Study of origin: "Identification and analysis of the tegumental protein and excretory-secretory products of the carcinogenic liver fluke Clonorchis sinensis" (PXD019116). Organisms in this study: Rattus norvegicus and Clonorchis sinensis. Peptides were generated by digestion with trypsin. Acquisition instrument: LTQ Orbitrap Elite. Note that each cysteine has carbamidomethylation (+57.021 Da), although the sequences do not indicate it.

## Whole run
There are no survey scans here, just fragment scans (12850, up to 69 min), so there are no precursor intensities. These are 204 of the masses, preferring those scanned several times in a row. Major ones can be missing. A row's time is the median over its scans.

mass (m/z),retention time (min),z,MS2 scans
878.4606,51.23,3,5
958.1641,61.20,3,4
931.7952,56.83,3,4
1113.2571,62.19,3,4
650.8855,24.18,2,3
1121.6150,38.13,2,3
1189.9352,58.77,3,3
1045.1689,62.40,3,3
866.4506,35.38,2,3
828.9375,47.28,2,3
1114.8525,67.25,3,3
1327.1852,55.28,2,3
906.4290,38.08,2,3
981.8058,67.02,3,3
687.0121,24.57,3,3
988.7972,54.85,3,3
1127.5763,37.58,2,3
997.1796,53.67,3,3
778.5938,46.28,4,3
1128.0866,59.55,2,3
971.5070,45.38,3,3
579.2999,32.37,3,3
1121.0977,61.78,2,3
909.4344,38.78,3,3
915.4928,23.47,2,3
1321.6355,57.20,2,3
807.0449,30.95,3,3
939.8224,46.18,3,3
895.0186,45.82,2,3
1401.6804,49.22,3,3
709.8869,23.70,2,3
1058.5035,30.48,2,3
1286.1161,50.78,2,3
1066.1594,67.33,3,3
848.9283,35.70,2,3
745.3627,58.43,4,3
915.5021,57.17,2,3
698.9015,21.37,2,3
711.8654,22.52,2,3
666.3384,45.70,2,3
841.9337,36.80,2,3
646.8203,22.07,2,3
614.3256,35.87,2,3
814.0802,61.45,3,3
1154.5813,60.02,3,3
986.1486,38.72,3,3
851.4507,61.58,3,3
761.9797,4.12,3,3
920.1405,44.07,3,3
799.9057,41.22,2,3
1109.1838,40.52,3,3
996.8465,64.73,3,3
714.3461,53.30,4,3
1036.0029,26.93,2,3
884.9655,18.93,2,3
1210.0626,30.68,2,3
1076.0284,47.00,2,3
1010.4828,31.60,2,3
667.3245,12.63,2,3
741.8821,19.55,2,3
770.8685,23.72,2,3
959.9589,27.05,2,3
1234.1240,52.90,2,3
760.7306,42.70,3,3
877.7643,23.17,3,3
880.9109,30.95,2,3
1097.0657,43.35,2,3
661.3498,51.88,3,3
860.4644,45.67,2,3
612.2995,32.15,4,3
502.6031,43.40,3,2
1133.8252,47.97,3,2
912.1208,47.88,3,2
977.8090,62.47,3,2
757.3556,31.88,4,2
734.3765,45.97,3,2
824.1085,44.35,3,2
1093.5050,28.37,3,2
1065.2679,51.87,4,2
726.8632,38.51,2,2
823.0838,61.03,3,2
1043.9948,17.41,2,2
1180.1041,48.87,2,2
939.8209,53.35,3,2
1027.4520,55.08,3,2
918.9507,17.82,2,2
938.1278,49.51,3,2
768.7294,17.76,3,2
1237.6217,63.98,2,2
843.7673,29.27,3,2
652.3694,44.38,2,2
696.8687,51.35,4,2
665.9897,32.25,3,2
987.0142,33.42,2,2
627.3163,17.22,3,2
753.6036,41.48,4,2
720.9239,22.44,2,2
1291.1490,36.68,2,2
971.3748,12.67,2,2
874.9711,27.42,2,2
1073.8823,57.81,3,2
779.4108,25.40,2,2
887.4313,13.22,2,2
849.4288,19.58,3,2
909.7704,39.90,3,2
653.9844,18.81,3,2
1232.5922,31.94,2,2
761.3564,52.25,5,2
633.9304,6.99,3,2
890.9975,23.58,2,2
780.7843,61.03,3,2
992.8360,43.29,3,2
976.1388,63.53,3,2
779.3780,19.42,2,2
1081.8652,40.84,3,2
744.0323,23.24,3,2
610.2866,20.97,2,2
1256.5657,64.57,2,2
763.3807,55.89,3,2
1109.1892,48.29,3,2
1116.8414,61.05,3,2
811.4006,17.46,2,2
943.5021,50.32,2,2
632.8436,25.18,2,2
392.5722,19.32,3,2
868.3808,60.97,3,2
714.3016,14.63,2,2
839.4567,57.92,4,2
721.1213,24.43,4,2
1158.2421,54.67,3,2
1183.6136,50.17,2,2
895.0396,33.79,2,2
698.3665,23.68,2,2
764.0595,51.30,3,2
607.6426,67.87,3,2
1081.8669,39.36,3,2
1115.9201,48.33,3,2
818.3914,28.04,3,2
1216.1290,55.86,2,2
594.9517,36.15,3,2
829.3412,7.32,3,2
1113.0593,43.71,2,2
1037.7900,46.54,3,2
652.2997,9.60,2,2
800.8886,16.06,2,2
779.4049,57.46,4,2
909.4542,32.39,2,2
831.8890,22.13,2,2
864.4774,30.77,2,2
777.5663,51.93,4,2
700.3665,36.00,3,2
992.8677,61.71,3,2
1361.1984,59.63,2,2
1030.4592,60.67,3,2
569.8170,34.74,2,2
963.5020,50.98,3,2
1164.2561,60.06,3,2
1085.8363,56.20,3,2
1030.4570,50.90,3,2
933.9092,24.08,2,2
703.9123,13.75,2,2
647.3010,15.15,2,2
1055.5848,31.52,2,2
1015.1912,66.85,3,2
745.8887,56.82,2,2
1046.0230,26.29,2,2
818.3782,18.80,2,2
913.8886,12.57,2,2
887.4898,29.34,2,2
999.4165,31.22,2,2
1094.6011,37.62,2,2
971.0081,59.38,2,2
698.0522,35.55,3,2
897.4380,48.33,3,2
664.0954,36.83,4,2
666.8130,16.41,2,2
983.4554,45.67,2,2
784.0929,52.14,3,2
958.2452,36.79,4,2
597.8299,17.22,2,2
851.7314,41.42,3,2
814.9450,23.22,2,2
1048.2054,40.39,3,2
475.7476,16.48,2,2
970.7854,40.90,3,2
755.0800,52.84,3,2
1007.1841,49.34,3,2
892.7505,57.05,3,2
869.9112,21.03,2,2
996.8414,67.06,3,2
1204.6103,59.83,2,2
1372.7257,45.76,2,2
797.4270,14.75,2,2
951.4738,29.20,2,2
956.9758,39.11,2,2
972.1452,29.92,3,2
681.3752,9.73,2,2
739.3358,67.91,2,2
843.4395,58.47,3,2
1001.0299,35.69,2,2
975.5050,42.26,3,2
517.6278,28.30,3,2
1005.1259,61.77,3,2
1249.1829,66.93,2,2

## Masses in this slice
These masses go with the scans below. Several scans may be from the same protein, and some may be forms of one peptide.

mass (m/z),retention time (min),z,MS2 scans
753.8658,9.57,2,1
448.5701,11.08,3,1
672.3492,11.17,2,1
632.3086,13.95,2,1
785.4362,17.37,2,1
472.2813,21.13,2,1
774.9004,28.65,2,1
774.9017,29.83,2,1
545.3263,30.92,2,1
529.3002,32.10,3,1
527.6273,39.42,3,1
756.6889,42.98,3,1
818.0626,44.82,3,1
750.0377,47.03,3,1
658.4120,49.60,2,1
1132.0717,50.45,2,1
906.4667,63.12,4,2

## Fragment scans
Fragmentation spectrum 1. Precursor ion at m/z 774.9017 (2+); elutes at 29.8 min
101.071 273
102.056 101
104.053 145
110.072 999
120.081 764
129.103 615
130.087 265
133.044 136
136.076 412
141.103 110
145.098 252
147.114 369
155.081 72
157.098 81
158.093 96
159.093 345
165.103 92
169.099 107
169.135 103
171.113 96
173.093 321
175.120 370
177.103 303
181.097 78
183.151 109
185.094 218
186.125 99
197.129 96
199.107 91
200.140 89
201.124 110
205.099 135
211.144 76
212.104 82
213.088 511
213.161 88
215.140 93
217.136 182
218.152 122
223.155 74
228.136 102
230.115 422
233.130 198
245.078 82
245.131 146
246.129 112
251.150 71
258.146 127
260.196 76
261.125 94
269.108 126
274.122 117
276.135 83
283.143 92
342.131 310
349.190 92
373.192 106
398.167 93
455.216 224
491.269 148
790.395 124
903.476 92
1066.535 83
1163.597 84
Sequence: TAGFQPDELVCIAK - 0.80
Protein: Tyrosine 3-monooxygenase/tryptophan 5-monooxygenase activation protein (CLF_100013, H2KNF5), if the peptide is right
Interpreted peaks: 120.081 -> Imm-F | 129.103 -> y1-H2O | 230.115 -> b3 | 147.114 -> y1 | 173.093 -> b2 | 342.131 -> internal-PDE | 101.071 -> Imm-Q | 130.087 -> y1-NH3 | 145.098 -> a2 | 455.216 -> internal-PDEL | 491.269 -> y4 | 133.044 -> Imm-C(cam) | 218.152 -> y2 | 201.124 -> y2-NH3 | 373.192 -> internal-FQP | 102.056 -> Imm-E | 200.140 -> y2-H2O | 276.135 -> internal-AGF | 212.104 -> b3-H2O | 155.081 -> b2-H2O

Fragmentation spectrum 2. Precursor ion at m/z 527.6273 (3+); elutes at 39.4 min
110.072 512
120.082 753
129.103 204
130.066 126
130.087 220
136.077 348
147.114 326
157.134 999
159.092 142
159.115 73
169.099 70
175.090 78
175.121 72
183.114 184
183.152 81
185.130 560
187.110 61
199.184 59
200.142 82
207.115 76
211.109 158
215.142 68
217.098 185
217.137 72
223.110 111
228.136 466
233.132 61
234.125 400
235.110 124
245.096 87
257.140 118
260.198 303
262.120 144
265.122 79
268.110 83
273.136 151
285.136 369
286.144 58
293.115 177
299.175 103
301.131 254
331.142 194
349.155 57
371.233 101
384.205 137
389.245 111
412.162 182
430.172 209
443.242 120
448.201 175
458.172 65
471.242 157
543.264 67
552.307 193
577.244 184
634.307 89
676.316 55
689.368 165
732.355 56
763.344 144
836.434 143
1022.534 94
Sequence: LALNFSVFHYEIK - 0.99
Protein: Tyrosine 3-monooxygenase/tryptophan 5-monooxygenase activation protein (CLF_100013, H2KNF5)
Interpreted peaks: 157.134 -> a2 | 120.082 -> Imm-F | 185.130 -> b2 | 110.072 -> Imm-H | 228.136 -> internal-LN | 234.125 -> internal-NF-CO | 285.136 -> internal-FH | 136.077 -> Imm-Y | 147.114 -> y1 | 260.198 -> y2 | 301.131 -> internal-HY | 130.087 -> y1-NH3 | 430.172 -> internal-HYE | 129.103 -> y1-H2O | 331.142 -> internal-NFS-H2O | 552.307 -> y4 | 217.098 -> internal-FS-H2O | 577.244 -> internal-FHYE | 412.162 -> internal-HYE-H2O | 293.115 -> internal-YE | 448.201 -> internal-FHY | 689.368 -> y5 | 273.136 -> internal-HY-CO | 262.120 -> internal-NF | 836.434 -> y6 | 384.205 -> internal-VFH | 235.110 -> internal-FS | 257.140 -> internal-FH-CO | 389.245 -> y3 | 299.175 -> internal-ALN | 371.233 -> y3-H2O | 1022.534 -> y8 | 200.142 -> internal-LN-CO | 265.122 -> internal-YE-CO | 207.115 -> internal-FS-CO | 159.115 -> internal-SV-CO | 169.099 -> internal-SV-H2O | 543.264 -> internal-HYEI | 187.110 -> internal-SV | 349.155 -> internal-NFS

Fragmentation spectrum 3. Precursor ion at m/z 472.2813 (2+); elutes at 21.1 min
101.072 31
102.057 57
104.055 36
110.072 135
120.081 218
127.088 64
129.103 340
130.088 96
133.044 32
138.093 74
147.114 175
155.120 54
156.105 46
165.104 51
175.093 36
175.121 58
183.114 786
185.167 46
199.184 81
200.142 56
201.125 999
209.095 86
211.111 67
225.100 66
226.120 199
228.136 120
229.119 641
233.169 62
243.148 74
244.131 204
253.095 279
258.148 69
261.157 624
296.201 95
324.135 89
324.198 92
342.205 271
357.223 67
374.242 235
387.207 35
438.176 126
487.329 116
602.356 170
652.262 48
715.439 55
Sequence: EVLDLLNK - 0.99
Protein: Tyrosine 3-monooxygenase/tryptophan 5-monooxygenase activation protein (CLF_100013, H2KNF5)
Interpreted peaks: 201.125 -> a2 | 229.119 -> b2 | 261.157 -> y2 | 129.103 -> y1-H2O | 342.205 -> b3 | 374.242 -> y3 | 244.131 -> y2-NH3 | 147.114 -> y1 | 602.356 -> y5 | 228.136 -> internal-LN | 487.329 -> y4 | 130.088 -> y1-NH3 | 324.198 -> b3-H2O | 243.148 -> y2-H2O | 211.111 -> b2-H2O | 102.057 -> a1 | 200.142 -> internal-LN-CO | 715.439 -> y6

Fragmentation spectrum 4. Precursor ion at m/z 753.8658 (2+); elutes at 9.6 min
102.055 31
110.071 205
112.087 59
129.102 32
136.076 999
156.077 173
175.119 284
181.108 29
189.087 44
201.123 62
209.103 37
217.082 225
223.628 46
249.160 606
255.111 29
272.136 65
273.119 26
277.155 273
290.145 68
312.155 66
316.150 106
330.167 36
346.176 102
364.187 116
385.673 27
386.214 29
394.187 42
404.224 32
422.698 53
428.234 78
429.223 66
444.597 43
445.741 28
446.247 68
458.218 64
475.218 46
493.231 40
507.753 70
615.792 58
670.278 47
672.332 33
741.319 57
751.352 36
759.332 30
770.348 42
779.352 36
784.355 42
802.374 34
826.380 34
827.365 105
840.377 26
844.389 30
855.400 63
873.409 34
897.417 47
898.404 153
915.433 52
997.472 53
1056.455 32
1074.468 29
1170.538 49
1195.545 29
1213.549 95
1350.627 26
Sequence: YLSEVAGPEDRDR - 0.99
Protein: Tyrosine 3-monooxygenase/tryptophan 5-monooxygenase activation protein (CLF_100013, H2KNF5)
Interpreted peaks: 136.076 -> Imm-Y | 249.160 -> a2 | 175.119 -> y1 | 277.155 -> b2 | 217.082 -> internal-SE | 898.404 -> y8-NH3 | 364.187 -> b3 | 316.150 -> internal-SEV | 827.365 -> y7-NH3 | 346.176 -> b3-H2O | 1213.549 -> y11-NH3 | 428.234 -> y3-H2O | 507.753 -> y9²⁺ | 446.247 -> y3 | 290.145 -> y2 | 312.155 -> internal-LSE-H2O | 429.223 -> y3-NH3 | 272.136 -> y2-H2O | 458.218 -> y8²⁺ | 201.123 -> internal-LS | 112.087 -> Imm-R-NH3 | 615.792 -> y11²⁺ | 997.472 -> y9-NH3 | 422.698 -> y7²⁺ | 915.433 -> y8 | 897.417 -> y8-H2O | 475.218 -> b4-H2O | 189.087 -> internal-SE-CO | 770.348 -> y6-NH3 | 394.187 -> y6²⁺ | 493.231 -> b4 | 330.167 -> internal-LSE | 826.380 -> y7-H2O | 672.332 -> y12²⁺ | 102.055 -> Imm-E | 844.389 -> y7 | 385.673 -> y6-NH3²⁺ | 273.119 -> y2-NH3

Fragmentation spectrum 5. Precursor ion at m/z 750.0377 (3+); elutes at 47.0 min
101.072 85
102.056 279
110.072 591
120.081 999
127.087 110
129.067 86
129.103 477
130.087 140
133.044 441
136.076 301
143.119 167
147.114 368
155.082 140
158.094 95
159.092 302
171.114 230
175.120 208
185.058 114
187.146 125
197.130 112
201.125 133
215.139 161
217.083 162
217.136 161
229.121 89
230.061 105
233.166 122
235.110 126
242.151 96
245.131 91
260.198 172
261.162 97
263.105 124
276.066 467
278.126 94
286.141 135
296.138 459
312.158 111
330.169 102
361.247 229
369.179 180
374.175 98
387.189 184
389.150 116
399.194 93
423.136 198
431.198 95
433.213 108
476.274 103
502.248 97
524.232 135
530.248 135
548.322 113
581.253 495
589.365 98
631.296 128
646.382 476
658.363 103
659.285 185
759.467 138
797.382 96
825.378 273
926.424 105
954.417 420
Sequence: ASHPMGPFELCDFIGLDTLK - 0.99
Protein: 3-hydroxyacyl-CoA dehydrogenase (CSKR_104768, A0A8T1M274)
Interpreted peaks: 120.081 -> Imm-F | 110.072 -> Imm-H | 581.253 -> b6 | 129.103 -> y1-H2O | 646.382 -> y6 | 276.066 -> internal-CD | 296.138 -> b3 | 133.044 -> Imm-C(cam) | 954.417 -> b9 | 147.114 -> y1 | 102.056 -> Imm-E | 825.378 -> b8 | 171.114 -> internal-IG | 361.247 -> y3 | 423.136 -> internal-CDF | 387.189 -> internal-GLDT | 260.198 -> y2 | 143.119 -> internal-IG-CO | 217.083 -> internal-DT | 215.139 -> internal-TL | 217.136 -> internal-PF-CO | 155.082 -> internal-GP | 130.087 -> y1-NH3 | 759.467 -> y7 | 524.232 -> b5 | 530.248 -> internal-PMGPF | 286.141 -> internal-GLD | 201.125 -> internal-LD-CO | 235.110 -> internal-DF-CO | 187.146 -> internal-TL-CO | 263.105 -> internal-DF | 233.166 -> internal-FI-CO | 389.150 -> internal-LCD | 197.130 -> internal-TL-H2O | 312.158 -> internal-LDT-H2O | 127.087 -> internal-GP-CO | 433.213 -> internal-DFIG | 926.424 -> a9 | 476.274 -> y4 | 330.169 -> internal-LDT | 374.175 -> internal-PFE | 589.365 -> y5 | 261.162 -> internal-FI | 797.382 -> a8 | 431.198 -> internal-GPFE | 278.126 -> b3-H2O | 245.131 -> internal-PF | 229.121 -> internal-LD

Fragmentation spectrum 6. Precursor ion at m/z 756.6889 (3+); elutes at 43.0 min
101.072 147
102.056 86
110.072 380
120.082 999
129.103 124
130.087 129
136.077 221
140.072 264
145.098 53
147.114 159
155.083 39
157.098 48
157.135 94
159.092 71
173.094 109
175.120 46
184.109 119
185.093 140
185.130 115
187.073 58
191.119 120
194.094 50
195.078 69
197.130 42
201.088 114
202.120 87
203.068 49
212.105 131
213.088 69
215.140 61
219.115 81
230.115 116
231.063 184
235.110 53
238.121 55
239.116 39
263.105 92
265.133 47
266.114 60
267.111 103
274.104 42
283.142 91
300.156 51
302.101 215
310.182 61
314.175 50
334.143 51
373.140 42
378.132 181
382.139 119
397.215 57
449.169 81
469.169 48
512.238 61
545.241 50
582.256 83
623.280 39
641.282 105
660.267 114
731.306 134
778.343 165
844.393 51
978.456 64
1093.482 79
Sequence: QTAFDDALAELDSLHEDSYK - 0.90
Protein: Tyrosine 3-monooxygenase/tryptophan 5-monooxygenase activation protein (CLF_100013, H2KNF5)
Interpreted peaks: 120.082 -> Imm-F | 110.072 -> Imm-H | 136.077 -> Imm-Y | 302.101 -> internal-DDA | 231.063 -> internal-DD | 378.132 -> internal-FDD | 778.343 -> y6 | 147.114 -> y1 | 101.072 -> a1 | 731.306 -> b7-H2O | 212.105 -> b2-H2O | 130.087 -> y1-NH3 | 129.103 -> y1-H2O | 191.119 -> internal-AF-CO | 382.139 -> internal-HED | 230.115 -> b2 | 185.130 -> internal-AL | 201.088 -> internal-AE | 660.267 -> b6-H2O | 173.094 -> internal-TA | 641.282 -> y5 | 267.111 -> internal-HE | 157.135 -> internal-AL-CO | 263.105 -> internal-FD | 283.142 -> b3-H2O | 202.120 -> a2 | 102.056 -> Imm-E | 449.169 -> internal-AFDD | 219.115 -> internal-AF | 1093.482 -> y9 | 213.088 -> b2-NH3 | 978.456 -> y8 | 310.182 -> y2 | 512.238 -> y4 | 187.073 -> internal-DA | 397.215 -> y3 | 145.098 -> internal-TA-CO | 235.110 -> internal-FD-CO | 334.143 -> internal-AFD | 300.156 -> internal-DAL | 844.393 -> b8-H2O | 545.241 -> b5-H2O | 314.175 -> internal-LAE | 203.068 -> internal-DS | 469.169 -> internal-HEDS | 239.116 -> internal-HE-CO | 155.083 -> internal-TA-H2O

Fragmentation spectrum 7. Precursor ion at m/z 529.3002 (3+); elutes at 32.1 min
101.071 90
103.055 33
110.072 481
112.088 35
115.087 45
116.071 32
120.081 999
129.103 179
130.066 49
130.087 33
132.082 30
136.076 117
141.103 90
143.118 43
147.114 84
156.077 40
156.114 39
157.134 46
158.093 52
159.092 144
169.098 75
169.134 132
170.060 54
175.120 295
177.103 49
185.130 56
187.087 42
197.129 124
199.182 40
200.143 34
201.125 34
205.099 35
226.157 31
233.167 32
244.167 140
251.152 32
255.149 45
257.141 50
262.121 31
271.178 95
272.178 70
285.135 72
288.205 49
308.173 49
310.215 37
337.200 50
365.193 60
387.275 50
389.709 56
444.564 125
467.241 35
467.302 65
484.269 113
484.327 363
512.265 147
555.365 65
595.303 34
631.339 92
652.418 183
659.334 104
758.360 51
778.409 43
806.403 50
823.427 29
Sequence: FGGLHFFQPAPVLR - 0.99
Protein: 3-hydroxyacyl-CoA dehydrogenase (CSKR_104768, A0A8T1M274)
Interpreted peaks: 120.081 -> Imm-F | 110.072 -> Imm-H | 484.327 -> y4 | 175.120 -> y1 | 652.418 -> y6 | 512.265 -> b5 | 169.134 -> internal-PV-CO | 197.129 -> internal-PV | 484.269 -> a5 | 659.334 -> b6 | 271.178 -> y2-NH3 | 631.339 -> a6 | 141.103 -> internal-PA-CO | 101.071 -> Imm-Q | 169.098 -> internal-PA | 285.135 -> internal-HF | 555.365 -> y5 | 467.302 -> y4-NH3 | 365.193 -> internal-GGLH | 158.093 -> y1-NH3 | 806.403 -> b7 | 387.275 -> y3 | 257.141 -> internal-HF-CO | 308.173 -> internal-GLH | 288.205 -> y2 | 177.103 -> a2 | 778.409 -> a7 | 187.087 -> b2-H2O | 310.215 -> internal-PVL | 112.088 -> Imm-R-NH3 | 205.099 -> b2 | 251.152 -> internal-LH | 262.121 -> b3

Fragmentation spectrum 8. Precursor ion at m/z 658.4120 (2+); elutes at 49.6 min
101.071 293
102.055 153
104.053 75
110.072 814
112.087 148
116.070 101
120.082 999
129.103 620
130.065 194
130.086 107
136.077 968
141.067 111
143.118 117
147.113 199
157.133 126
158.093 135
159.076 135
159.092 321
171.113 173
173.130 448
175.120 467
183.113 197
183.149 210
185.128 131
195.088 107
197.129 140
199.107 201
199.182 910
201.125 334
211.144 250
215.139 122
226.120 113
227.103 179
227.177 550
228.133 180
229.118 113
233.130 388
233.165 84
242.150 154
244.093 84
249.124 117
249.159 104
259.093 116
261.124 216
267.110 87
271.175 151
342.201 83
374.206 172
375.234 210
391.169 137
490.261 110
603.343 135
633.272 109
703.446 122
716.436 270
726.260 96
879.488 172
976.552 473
Sequence: LLLPYLLDSIR - 0.99
Protein: 3-hydroxyacyl-CoA dehydrogenase (CSKR_104768, A0A8T1M274)
Interpreted peaks: 136.077 -> Imm-Y | 199.182 -> a2 | 227.177 -> b2 | 976.552 -> y8 | 175.120 -> y1 | 716.436 -> y6 | 375.234 -> y3 | 374.206 -> internal-LPY | 879.488 -> y7 | 271.175 -> y2-NH3 | 112.087 -> Imm-R-NH3 | 158.093 -> y1-NH3 | 603.343 -> y5 | 490.261 -> y4 | 342.201 -> internal-LLD

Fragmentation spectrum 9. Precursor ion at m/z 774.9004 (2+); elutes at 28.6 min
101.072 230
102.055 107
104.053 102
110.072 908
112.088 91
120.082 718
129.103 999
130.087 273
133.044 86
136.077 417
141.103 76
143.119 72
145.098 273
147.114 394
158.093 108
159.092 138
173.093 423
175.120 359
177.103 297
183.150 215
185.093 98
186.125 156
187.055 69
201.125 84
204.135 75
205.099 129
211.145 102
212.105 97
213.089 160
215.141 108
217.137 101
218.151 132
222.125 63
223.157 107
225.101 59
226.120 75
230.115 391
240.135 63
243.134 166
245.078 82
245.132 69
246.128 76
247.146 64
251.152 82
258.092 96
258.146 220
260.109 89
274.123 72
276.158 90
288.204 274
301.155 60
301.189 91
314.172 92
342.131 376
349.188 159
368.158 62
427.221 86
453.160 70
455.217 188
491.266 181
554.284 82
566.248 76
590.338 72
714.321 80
Sequence: TAGFQPDELVCIAK - 0.80
Protein: Tyrosine 3-monooxygenase/tryptophan 5-monooxygenase activation protein (CLF_100013, H2KNF5), if the peptide is right
Interpreted peaks: 129.103 -> y1-H2O | 120.082 -> Imm-F | 173.093 -> b2 | 147.114 -> y1 | 230.115 -> b3 | 342.131 -> internal-PDE | 145.098 -> a2 | 130.087 -> y1-NH3 | 101.072 -> Imm-Q | 455.217 -> internal-PDEL | 491.266 -> y4 | 218.151 -> y2 | 102.055 -> Imm-E | 212.105 -> b3-H2O | 133.044 -> Imm-C(cam) | 201.125 -> y2-NH3 | 554.284 -> internal-PDELV | 714.321 -> internal-PDELVC | 590.338 -> y5

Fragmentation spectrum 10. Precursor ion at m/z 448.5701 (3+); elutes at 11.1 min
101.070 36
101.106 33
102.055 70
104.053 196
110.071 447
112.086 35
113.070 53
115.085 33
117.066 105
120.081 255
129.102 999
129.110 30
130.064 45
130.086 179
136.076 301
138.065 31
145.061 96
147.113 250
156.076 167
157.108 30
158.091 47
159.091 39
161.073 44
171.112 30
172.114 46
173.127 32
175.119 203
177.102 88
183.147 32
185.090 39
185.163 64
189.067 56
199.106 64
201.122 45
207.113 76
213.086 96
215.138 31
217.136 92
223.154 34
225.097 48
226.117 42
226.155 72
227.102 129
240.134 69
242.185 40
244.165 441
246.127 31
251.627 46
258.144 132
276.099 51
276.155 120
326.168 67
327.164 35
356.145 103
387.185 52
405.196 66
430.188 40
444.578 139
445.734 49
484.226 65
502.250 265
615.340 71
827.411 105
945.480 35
Sequence: SGMIKPDLPEEK - 0.99
Protein: Tyrosine 3-monooxygenase/tryptophan 5-monooxygenase activation protein (CLF_100013, H2KNF5)
Interpreted peaks: 129.102 -> y1-H2O | 502.250 -> y4 | 147.113 -> y1 | 104.053 -> Imm-M | 130.086 -> y1-NH3 | 258.144 -> y2-H2O | 276.155 -> y2 | 827.411 -> y7 | 117.066 -> a2 | 356.145 -> internal-PEE | 145.061 -> b2 | 615.340 -> y5 | 102.055 -> Imm-E | 326.168 -> internal-PDL | 405.196 -> y3 | 387.185 -> y3-H2O | 276.099 -> b3 | 251.627 -> y4²⁺ | 101.106 -> Imm-K

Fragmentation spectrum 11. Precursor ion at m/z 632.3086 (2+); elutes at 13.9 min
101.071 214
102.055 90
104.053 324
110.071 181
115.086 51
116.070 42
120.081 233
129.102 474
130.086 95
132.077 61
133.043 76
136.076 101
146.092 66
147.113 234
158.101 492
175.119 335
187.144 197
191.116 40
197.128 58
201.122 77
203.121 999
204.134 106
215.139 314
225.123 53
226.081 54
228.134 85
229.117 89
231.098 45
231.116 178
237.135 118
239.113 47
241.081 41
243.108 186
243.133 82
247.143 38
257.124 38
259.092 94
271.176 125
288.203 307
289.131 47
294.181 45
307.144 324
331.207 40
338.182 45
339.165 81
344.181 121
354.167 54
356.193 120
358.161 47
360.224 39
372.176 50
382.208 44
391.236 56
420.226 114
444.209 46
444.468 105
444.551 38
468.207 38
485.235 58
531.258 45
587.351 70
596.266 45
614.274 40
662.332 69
Sequence: MVEELNQICK - 0.98
Protein: Tyrosine 3-monooxygenase/tryptophan 5-monooxygenase activation protein (CLF_100013, H2KNF5)
Interpreted peaks: 203.121 -> a2 | 129.102 -> y1-H2O | 307.144 -> y2 | 104.053 -> Imm-M | 147.113 -> y1 | 101.071 -> Imm-Q | 231.116 -> b2 | 356.193 -> internal-LNQ | 420.226 -> y3 | 130.086 -> y1-NH3 | 102.055 -> Imm-E | 133.043 -> Imm-C(cam) | 662.332 -> y5 | 485.235 -> internal-ELNQ | 354.167 -> internal-EEL-H2O | 372.176 -> internal-EEL | 358.161 -> internal-VEE | 289.131 -> y2-H2O | 531.258 -> y4-NH3

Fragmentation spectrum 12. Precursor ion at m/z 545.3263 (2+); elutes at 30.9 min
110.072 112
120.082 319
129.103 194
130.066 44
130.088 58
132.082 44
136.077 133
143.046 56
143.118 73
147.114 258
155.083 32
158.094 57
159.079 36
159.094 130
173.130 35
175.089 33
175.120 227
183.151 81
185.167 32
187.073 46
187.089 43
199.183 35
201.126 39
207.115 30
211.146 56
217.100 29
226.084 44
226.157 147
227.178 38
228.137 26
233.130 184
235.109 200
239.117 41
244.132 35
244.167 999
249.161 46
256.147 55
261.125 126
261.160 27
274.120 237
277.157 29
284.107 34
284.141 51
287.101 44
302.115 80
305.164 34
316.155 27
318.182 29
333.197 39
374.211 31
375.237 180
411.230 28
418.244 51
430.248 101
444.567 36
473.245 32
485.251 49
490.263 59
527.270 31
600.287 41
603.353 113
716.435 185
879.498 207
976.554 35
Against scan 8, this peptide measures about 226.17 Da lighter. Shared peaks include scan 8's y1, y3, y4, y5, y6, y7 and y8.
Sequence: LPYLLDSIR - 0.99
Protein: 3-hydroxyacyl-CoA dehydrogenase (CSKR_104768, A0A8T1M274)
Interpreted peaks: 175.120 -> y1 | 879.498 -> y7 | 716.435 -> y6 | 375.237 -> y3 | 136.077 -> Imm-Y | 603.353 -> y5 | 183.151 -> a2 | 490.263 -> y4 | 158.094 -> y1-NH3 | 211.146 -> b2 | 976.554 -> y8 | 374.211 -> b3 | 316.155 -> internal-LDS

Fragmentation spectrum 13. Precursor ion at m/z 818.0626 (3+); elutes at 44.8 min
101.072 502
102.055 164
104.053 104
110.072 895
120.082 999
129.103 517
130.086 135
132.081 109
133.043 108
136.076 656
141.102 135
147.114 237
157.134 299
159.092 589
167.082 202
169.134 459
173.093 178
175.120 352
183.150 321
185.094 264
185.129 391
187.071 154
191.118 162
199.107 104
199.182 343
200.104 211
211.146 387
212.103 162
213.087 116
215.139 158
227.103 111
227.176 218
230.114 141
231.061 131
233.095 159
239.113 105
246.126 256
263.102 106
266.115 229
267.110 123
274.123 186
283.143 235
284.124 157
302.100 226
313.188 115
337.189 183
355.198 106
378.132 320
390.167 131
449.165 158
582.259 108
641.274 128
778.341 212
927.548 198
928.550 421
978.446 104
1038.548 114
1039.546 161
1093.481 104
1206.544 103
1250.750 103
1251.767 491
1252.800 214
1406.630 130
Compared with scan 6, this peptide measures about 184.12 Da heavier. Shared peaks include scan 6's y1, y5, y6, y8 and y9.
Sequence: LAQTAFDDALAELDSLHEDSYK - 0.90
Protein: Tyrosine 3-monooxygenase/tryptophan 5-monooxygenase activation protein (CLF_100013, H2KNF5)
Interpreted peaks: 120.082 -> Imm-F | 110.072 -> Imm-H | 136.076 -> Imm-Y | 129.103 -> y1-H2O | 101.072 -> Imm-Q | 185.129 -> b2 | 378.132 -> internal-FDD | 157.134 -> a2 | 147.114 -> y1 | 302.100 -> internal-DDA | 778.341 -> y6 | 102.055 -> Imm-E | 449.165 -> internal-AFDD | 130.086 -> y1-NH3 | 1406.630 -> y12 | 641.274 -> y5 | 313.188 -> b3 | 199.107 -> y3²⁺ | 978.446 -> y8 | 1093.481 -> y9 | 1206.544 -> y10

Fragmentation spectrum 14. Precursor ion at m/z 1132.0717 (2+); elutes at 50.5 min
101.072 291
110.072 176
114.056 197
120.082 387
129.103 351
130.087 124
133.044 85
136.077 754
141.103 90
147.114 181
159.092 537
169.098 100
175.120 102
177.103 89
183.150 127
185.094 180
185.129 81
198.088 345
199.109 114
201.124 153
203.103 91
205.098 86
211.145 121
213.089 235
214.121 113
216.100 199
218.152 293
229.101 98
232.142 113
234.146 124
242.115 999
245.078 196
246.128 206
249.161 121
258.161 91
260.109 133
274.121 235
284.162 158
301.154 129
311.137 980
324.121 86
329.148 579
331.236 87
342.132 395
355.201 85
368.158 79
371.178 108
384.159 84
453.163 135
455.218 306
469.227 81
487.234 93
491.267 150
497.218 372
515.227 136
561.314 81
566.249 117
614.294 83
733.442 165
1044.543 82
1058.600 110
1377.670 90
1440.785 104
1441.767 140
Sequence: (+42.01)-AQSWVTTAGFQPDELVCIAK - 0.99
Protein: Tyrosine 3-monooxygenase/tryptophan 5-monooxygenase activation protein (CLF_100013, H2KNF5)
Interpreted peaks: 242.115 -> b2 | 311.137 -> b3-H2O | 329.148 -> b3 | 159.092 -> Imm-W | 342.132 -> internal-PDE | 120.082 -> Imm-F | 497.218 -> b4-H2O | 129.103 -> y1-H2O | 198.088 -> internal-QS-H2O | 455.218 -> internal-PDEL | 218.152 -> y2 | 101.072 -> Imm-Q | 274.121 -> internal-SW | 213.089 -> internal-PD | 216.100 -> internal-QS | 114.056 -> b1 | 245.078 -> internal-DE | 147.114 -> y1 | 185.094 -> internal-PD-CO | 201.124 -> y2-NH3 | 491.267 -> y4 | 515.227 -> b4 | 260.109 -> internal-VC | 301.154 -> a3 | 130.087 -> y1-NH3 | 214.121 -> a2 | 487.234 -> a4 | 203.103 -> internal-TT | 177.103 -> internal-GF-CO | 331.236 -> y3 | 324.121 -> internal-PDE-H2O | 205.098 -> internal-GF | 133.044 -> Imm-C(cam) | 614.294 -> b5 | 1044.543 -> y9 | 185.129 -> internal-IA

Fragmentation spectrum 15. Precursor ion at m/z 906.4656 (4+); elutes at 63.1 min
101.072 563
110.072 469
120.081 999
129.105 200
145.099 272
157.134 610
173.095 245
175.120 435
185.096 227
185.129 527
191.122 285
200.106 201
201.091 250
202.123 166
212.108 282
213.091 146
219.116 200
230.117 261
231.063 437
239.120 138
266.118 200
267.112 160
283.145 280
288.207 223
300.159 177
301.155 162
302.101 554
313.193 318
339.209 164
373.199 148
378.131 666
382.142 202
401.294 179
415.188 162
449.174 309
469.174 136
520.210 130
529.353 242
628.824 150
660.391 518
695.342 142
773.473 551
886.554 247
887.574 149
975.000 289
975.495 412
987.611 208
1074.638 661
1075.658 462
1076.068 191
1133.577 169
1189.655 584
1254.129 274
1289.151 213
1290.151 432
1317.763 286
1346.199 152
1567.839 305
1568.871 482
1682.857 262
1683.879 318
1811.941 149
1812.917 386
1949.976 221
Relative to scan 13, the neutral mass is about 1170.67 Da heavier. The peaks in common include that scan's b2 and b3. Moved by the same mass: that scan's y1 to 1317.763 (y11 here), y5 to 1811.941 (y15 here).
Sequence: LAQTAFDDALAELDSLHEDSYKDSTLIMQLLR - 0.99
Protein: Tyrosine 3-monooxygenase/tryptophan 5-monooxygenase activation protein (CLF_100013, H2KNF5)
Interpreted peaks: 120.081 -> Imm-F | 378.131 -> internal-FDD | 1074.638 -> y9 | 157.134 -> a2 | 1189.655 -> y10 | 101.072 -> Imm-Q | 302.101 -> internal-DDA | 773.473 -> y6 | 185.129 -> b2 | 660.391 -> y5 | 110.072 -> Imm-H | 231.063 -> internal-DD | 175.120 -> y1 | 975.495 -> y16²⁺+i | 313.193 -> b3 | 1567.839 -> y13 | 975.000 -> y16²⁺ | 1317.763 -> y11 | 1682.857 -> y14 | 886.554 -> y7 | 529.353 -> y4 | 288.207 -> y2 | 1289.151 -> y22²⁺ | 987.611 -> y8 | 219.116 -> internal-AF | 401.294 -> y3 | 300.159 -> internal-DAL | 415.188 -> internal-DDAL | 267.112 -> internal-HE | 1811.941 -> y15

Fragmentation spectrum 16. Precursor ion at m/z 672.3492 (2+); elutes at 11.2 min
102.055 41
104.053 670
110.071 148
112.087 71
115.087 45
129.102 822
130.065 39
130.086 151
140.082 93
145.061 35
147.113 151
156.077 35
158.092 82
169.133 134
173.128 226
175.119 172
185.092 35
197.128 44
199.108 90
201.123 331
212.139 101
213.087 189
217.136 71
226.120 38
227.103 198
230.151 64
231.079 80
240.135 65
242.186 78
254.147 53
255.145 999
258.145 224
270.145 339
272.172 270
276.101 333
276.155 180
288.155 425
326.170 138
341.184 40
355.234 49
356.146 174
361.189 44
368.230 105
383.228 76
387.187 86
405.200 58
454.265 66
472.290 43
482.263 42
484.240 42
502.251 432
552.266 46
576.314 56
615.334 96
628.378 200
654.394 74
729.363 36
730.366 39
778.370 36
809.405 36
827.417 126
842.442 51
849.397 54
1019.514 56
The same neutral mass as scan 10, in a different charge state and at about the same time. Shared peaks include that scan's b2, b3, y1, y2, y3, y4, y5 and y7.
Sequence: SGMIKPDLPEEK - 0.99
Protein: Tyrosine 3-monooxygenase/tryptophan 5-monooxygenase activation protein (CLF_100013, H2KNF5)
Interpreted peaks: 129.102 -> y1-H2O | 104.053 -> Imm-M | 502.251 -> y4 | 276.101 -> b3 | 258.145 -> y2-H2O | 276.155 -> y2 | 356.146 -> internal-PEE | 130.086 -> y1-NH3 | 147.113 -> y1 | 326.170 -> internal-PDL | 827.417 -> y7 | 615.334 -> y5 | 387.187 -> y3-H2O | 454.265 -> internal-IKPD | 405.200 -> y3 | 842.442 -> b8 | 552.266 -> internal-PDLPE | 484.240 -> y4-H2O | 102.055 -> Imm-E | 341.184 -> internal-KPD | 730.366 -> y6 | 809.405 -> y7-H2O | 729.363 -> b7 | 145.061 -> b2

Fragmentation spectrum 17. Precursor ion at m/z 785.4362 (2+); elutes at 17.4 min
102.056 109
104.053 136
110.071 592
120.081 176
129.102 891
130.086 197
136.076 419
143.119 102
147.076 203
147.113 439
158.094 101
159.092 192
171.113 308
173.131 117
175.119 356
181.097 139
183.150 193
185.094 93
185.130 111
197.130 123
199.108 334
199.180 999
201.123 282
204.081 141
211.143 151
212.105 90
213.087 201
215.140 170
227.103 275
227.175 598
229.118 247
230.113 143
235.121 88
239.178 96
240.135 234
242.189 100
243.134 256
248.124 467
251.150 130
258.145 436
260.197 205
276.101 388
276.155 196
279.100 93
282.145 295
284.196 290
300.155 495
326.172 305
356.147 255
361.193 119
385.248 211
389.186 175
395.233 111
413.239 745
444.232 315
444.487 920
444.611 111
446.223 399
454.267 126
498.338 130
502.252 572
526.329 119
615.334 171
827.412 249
Relative to scan 10, this peptide measures about 226.17 Da heavier. Recurring here: that scan's y1, y2, y4, y5 and y7.
Sequence: IISGMIKPDLPEEK - 0.90
Protein: Tyrosine 3-monooxygenase/tryptophan 5-monooxygenase activation protein (CLF_100013, H2KNF5)
Interpreted peaks: 199.180 -> a2 | 129.102 -> y1-H2O | 227.175 -> b2 | 502.252 -> y4 | 147.113 -> y1 | 258.145 -> y2-H2O | 276.101 -> internal-SGM | 326.172 -> internal-PDL | 356.147 -> internal-PEE | 827.412 -> y7 | 130.086 -> y1-NH3 | 276.155 -> y2 | 389.186 -> internal-ISGM | 615.334 -> y5 | 104.053 -> Imm-M | 454.267 -> internal-IKPD | 102.056 -> Imm-E

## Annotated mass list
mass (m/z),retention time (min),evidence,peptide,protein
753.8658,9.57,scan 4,YLSEVAGPEDRDR,Tyrosine 3-monooxygenase/tryptophan 5-monooxygenase activation protein (H2KNF5)
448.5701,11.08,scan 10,SGMIKPDLPEEK,Tyrosine 3-monooxygenase/tryptophan 5-monooxygenase activation protein (H2KNF5)
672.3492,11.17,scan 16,SGMIKPDLPEEK,Tyrosine 3-monooxygenase/tryptophan 5-monooxygenase activation protein (H2KNF5)
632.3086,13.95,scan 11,MVEELNQICK,Tyrosine 3-monooxygenase/tryptophan 5-monooxygenase activation protein (H2KNF5)
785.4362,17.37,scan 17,IISGMIKPDLPEEK,Tyrosine 3-monooxygenase/tryptophan 5-monooxygenase activation protein (H2KNF5)
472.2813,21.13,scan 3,EVLDLLNK,Tyrosine 3-monooxygenase/tryptophan 5-monooxygenase activation protein (H2KNF5)
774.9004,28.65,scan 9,TAGFQPDELVCIAK (uncertain),"Tyrosine 3-monooxygenase/tryptophan 5-monooxygenase activation protein (H2KNF5), if the peptide is right"
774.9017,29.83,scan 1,TAGFQPDELVCIAK (uncertain),"Tyrosine 3-monooxygenase/tryptophan 5-monooxygenase activation protein (H2KNF5), if the peptide is right"
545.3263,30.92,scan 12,LPYLLDSIR,3-hydroxyacyl-CoA dehydrogenase (A0A8T1M274)
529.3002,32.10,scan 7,FGGLHFFQPAPVLR,3-hydroxyacyl-CoA dehydrogenase (A0A8T1M274)
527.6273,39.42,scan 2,LALNFSVFHYEIK,Tyrosine 3-monooxygenase/tryptophan 5-monooxygenase activation protein (H2KNF5)
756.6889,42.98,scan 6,QTAFDDALAELDSLHEDSYK,Tyrosine 3-monooxygenase/tryptophan 5-monooxygenase activation protein (H2KNF5)
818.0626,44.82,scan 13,LAQTAFDDALAELDSLHEDSYK,Tyrosine 3-monooxygenase/tryptophan 5-monooxygenase activation protein (H2KNF5)
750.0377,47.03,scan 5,ASHPMGPFELCDFIGLDTLK,3-hydroxyacyl-CoA dehydrogenase (A0A8T1M274)
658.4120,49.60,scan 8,LLLPYLLDSIR,3-hydroxyacyl-CoA dehydrogenase (A0A8T1M274)
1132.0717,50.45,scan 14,(+42.01)-AQSWVTTAGFQPDELVCIAK,Tyrosine 3-monooxygenase/tryptophan 5-monooxygenase activation protein (H2KNF5)
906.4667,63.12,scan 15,LAQTAFDDALAELDSLHEDSYKDSTLIMQLLR,Tyrosine 3-monooxygenase/tryptophan 5-monooxygenase activation protein (H2KNF5)

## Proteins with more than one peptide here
- Scans 2, 3, 4, 6, 10, 11, 13, 14, 15, 16 and 17: 10 peptides of Tyrosine 3-monooxygenase/tryptophan 5-monooxygenase activation protein (CLF_100013, H2KNF5). These scans cover residues 2-21, 75-88, 99-116, 141-153, 182-194 and 203-234 of its 309 residues. Scans 1 and 9 may belong here too.
- Scans 5, 7, 8 and 12: 4 peptides of 3-hydroxyacyl-CoA dehydrogenase (CSKR_104768, A0A8T1M274). These scans cover residues 207-220, 263-273 and 293-312 of its 366 residues.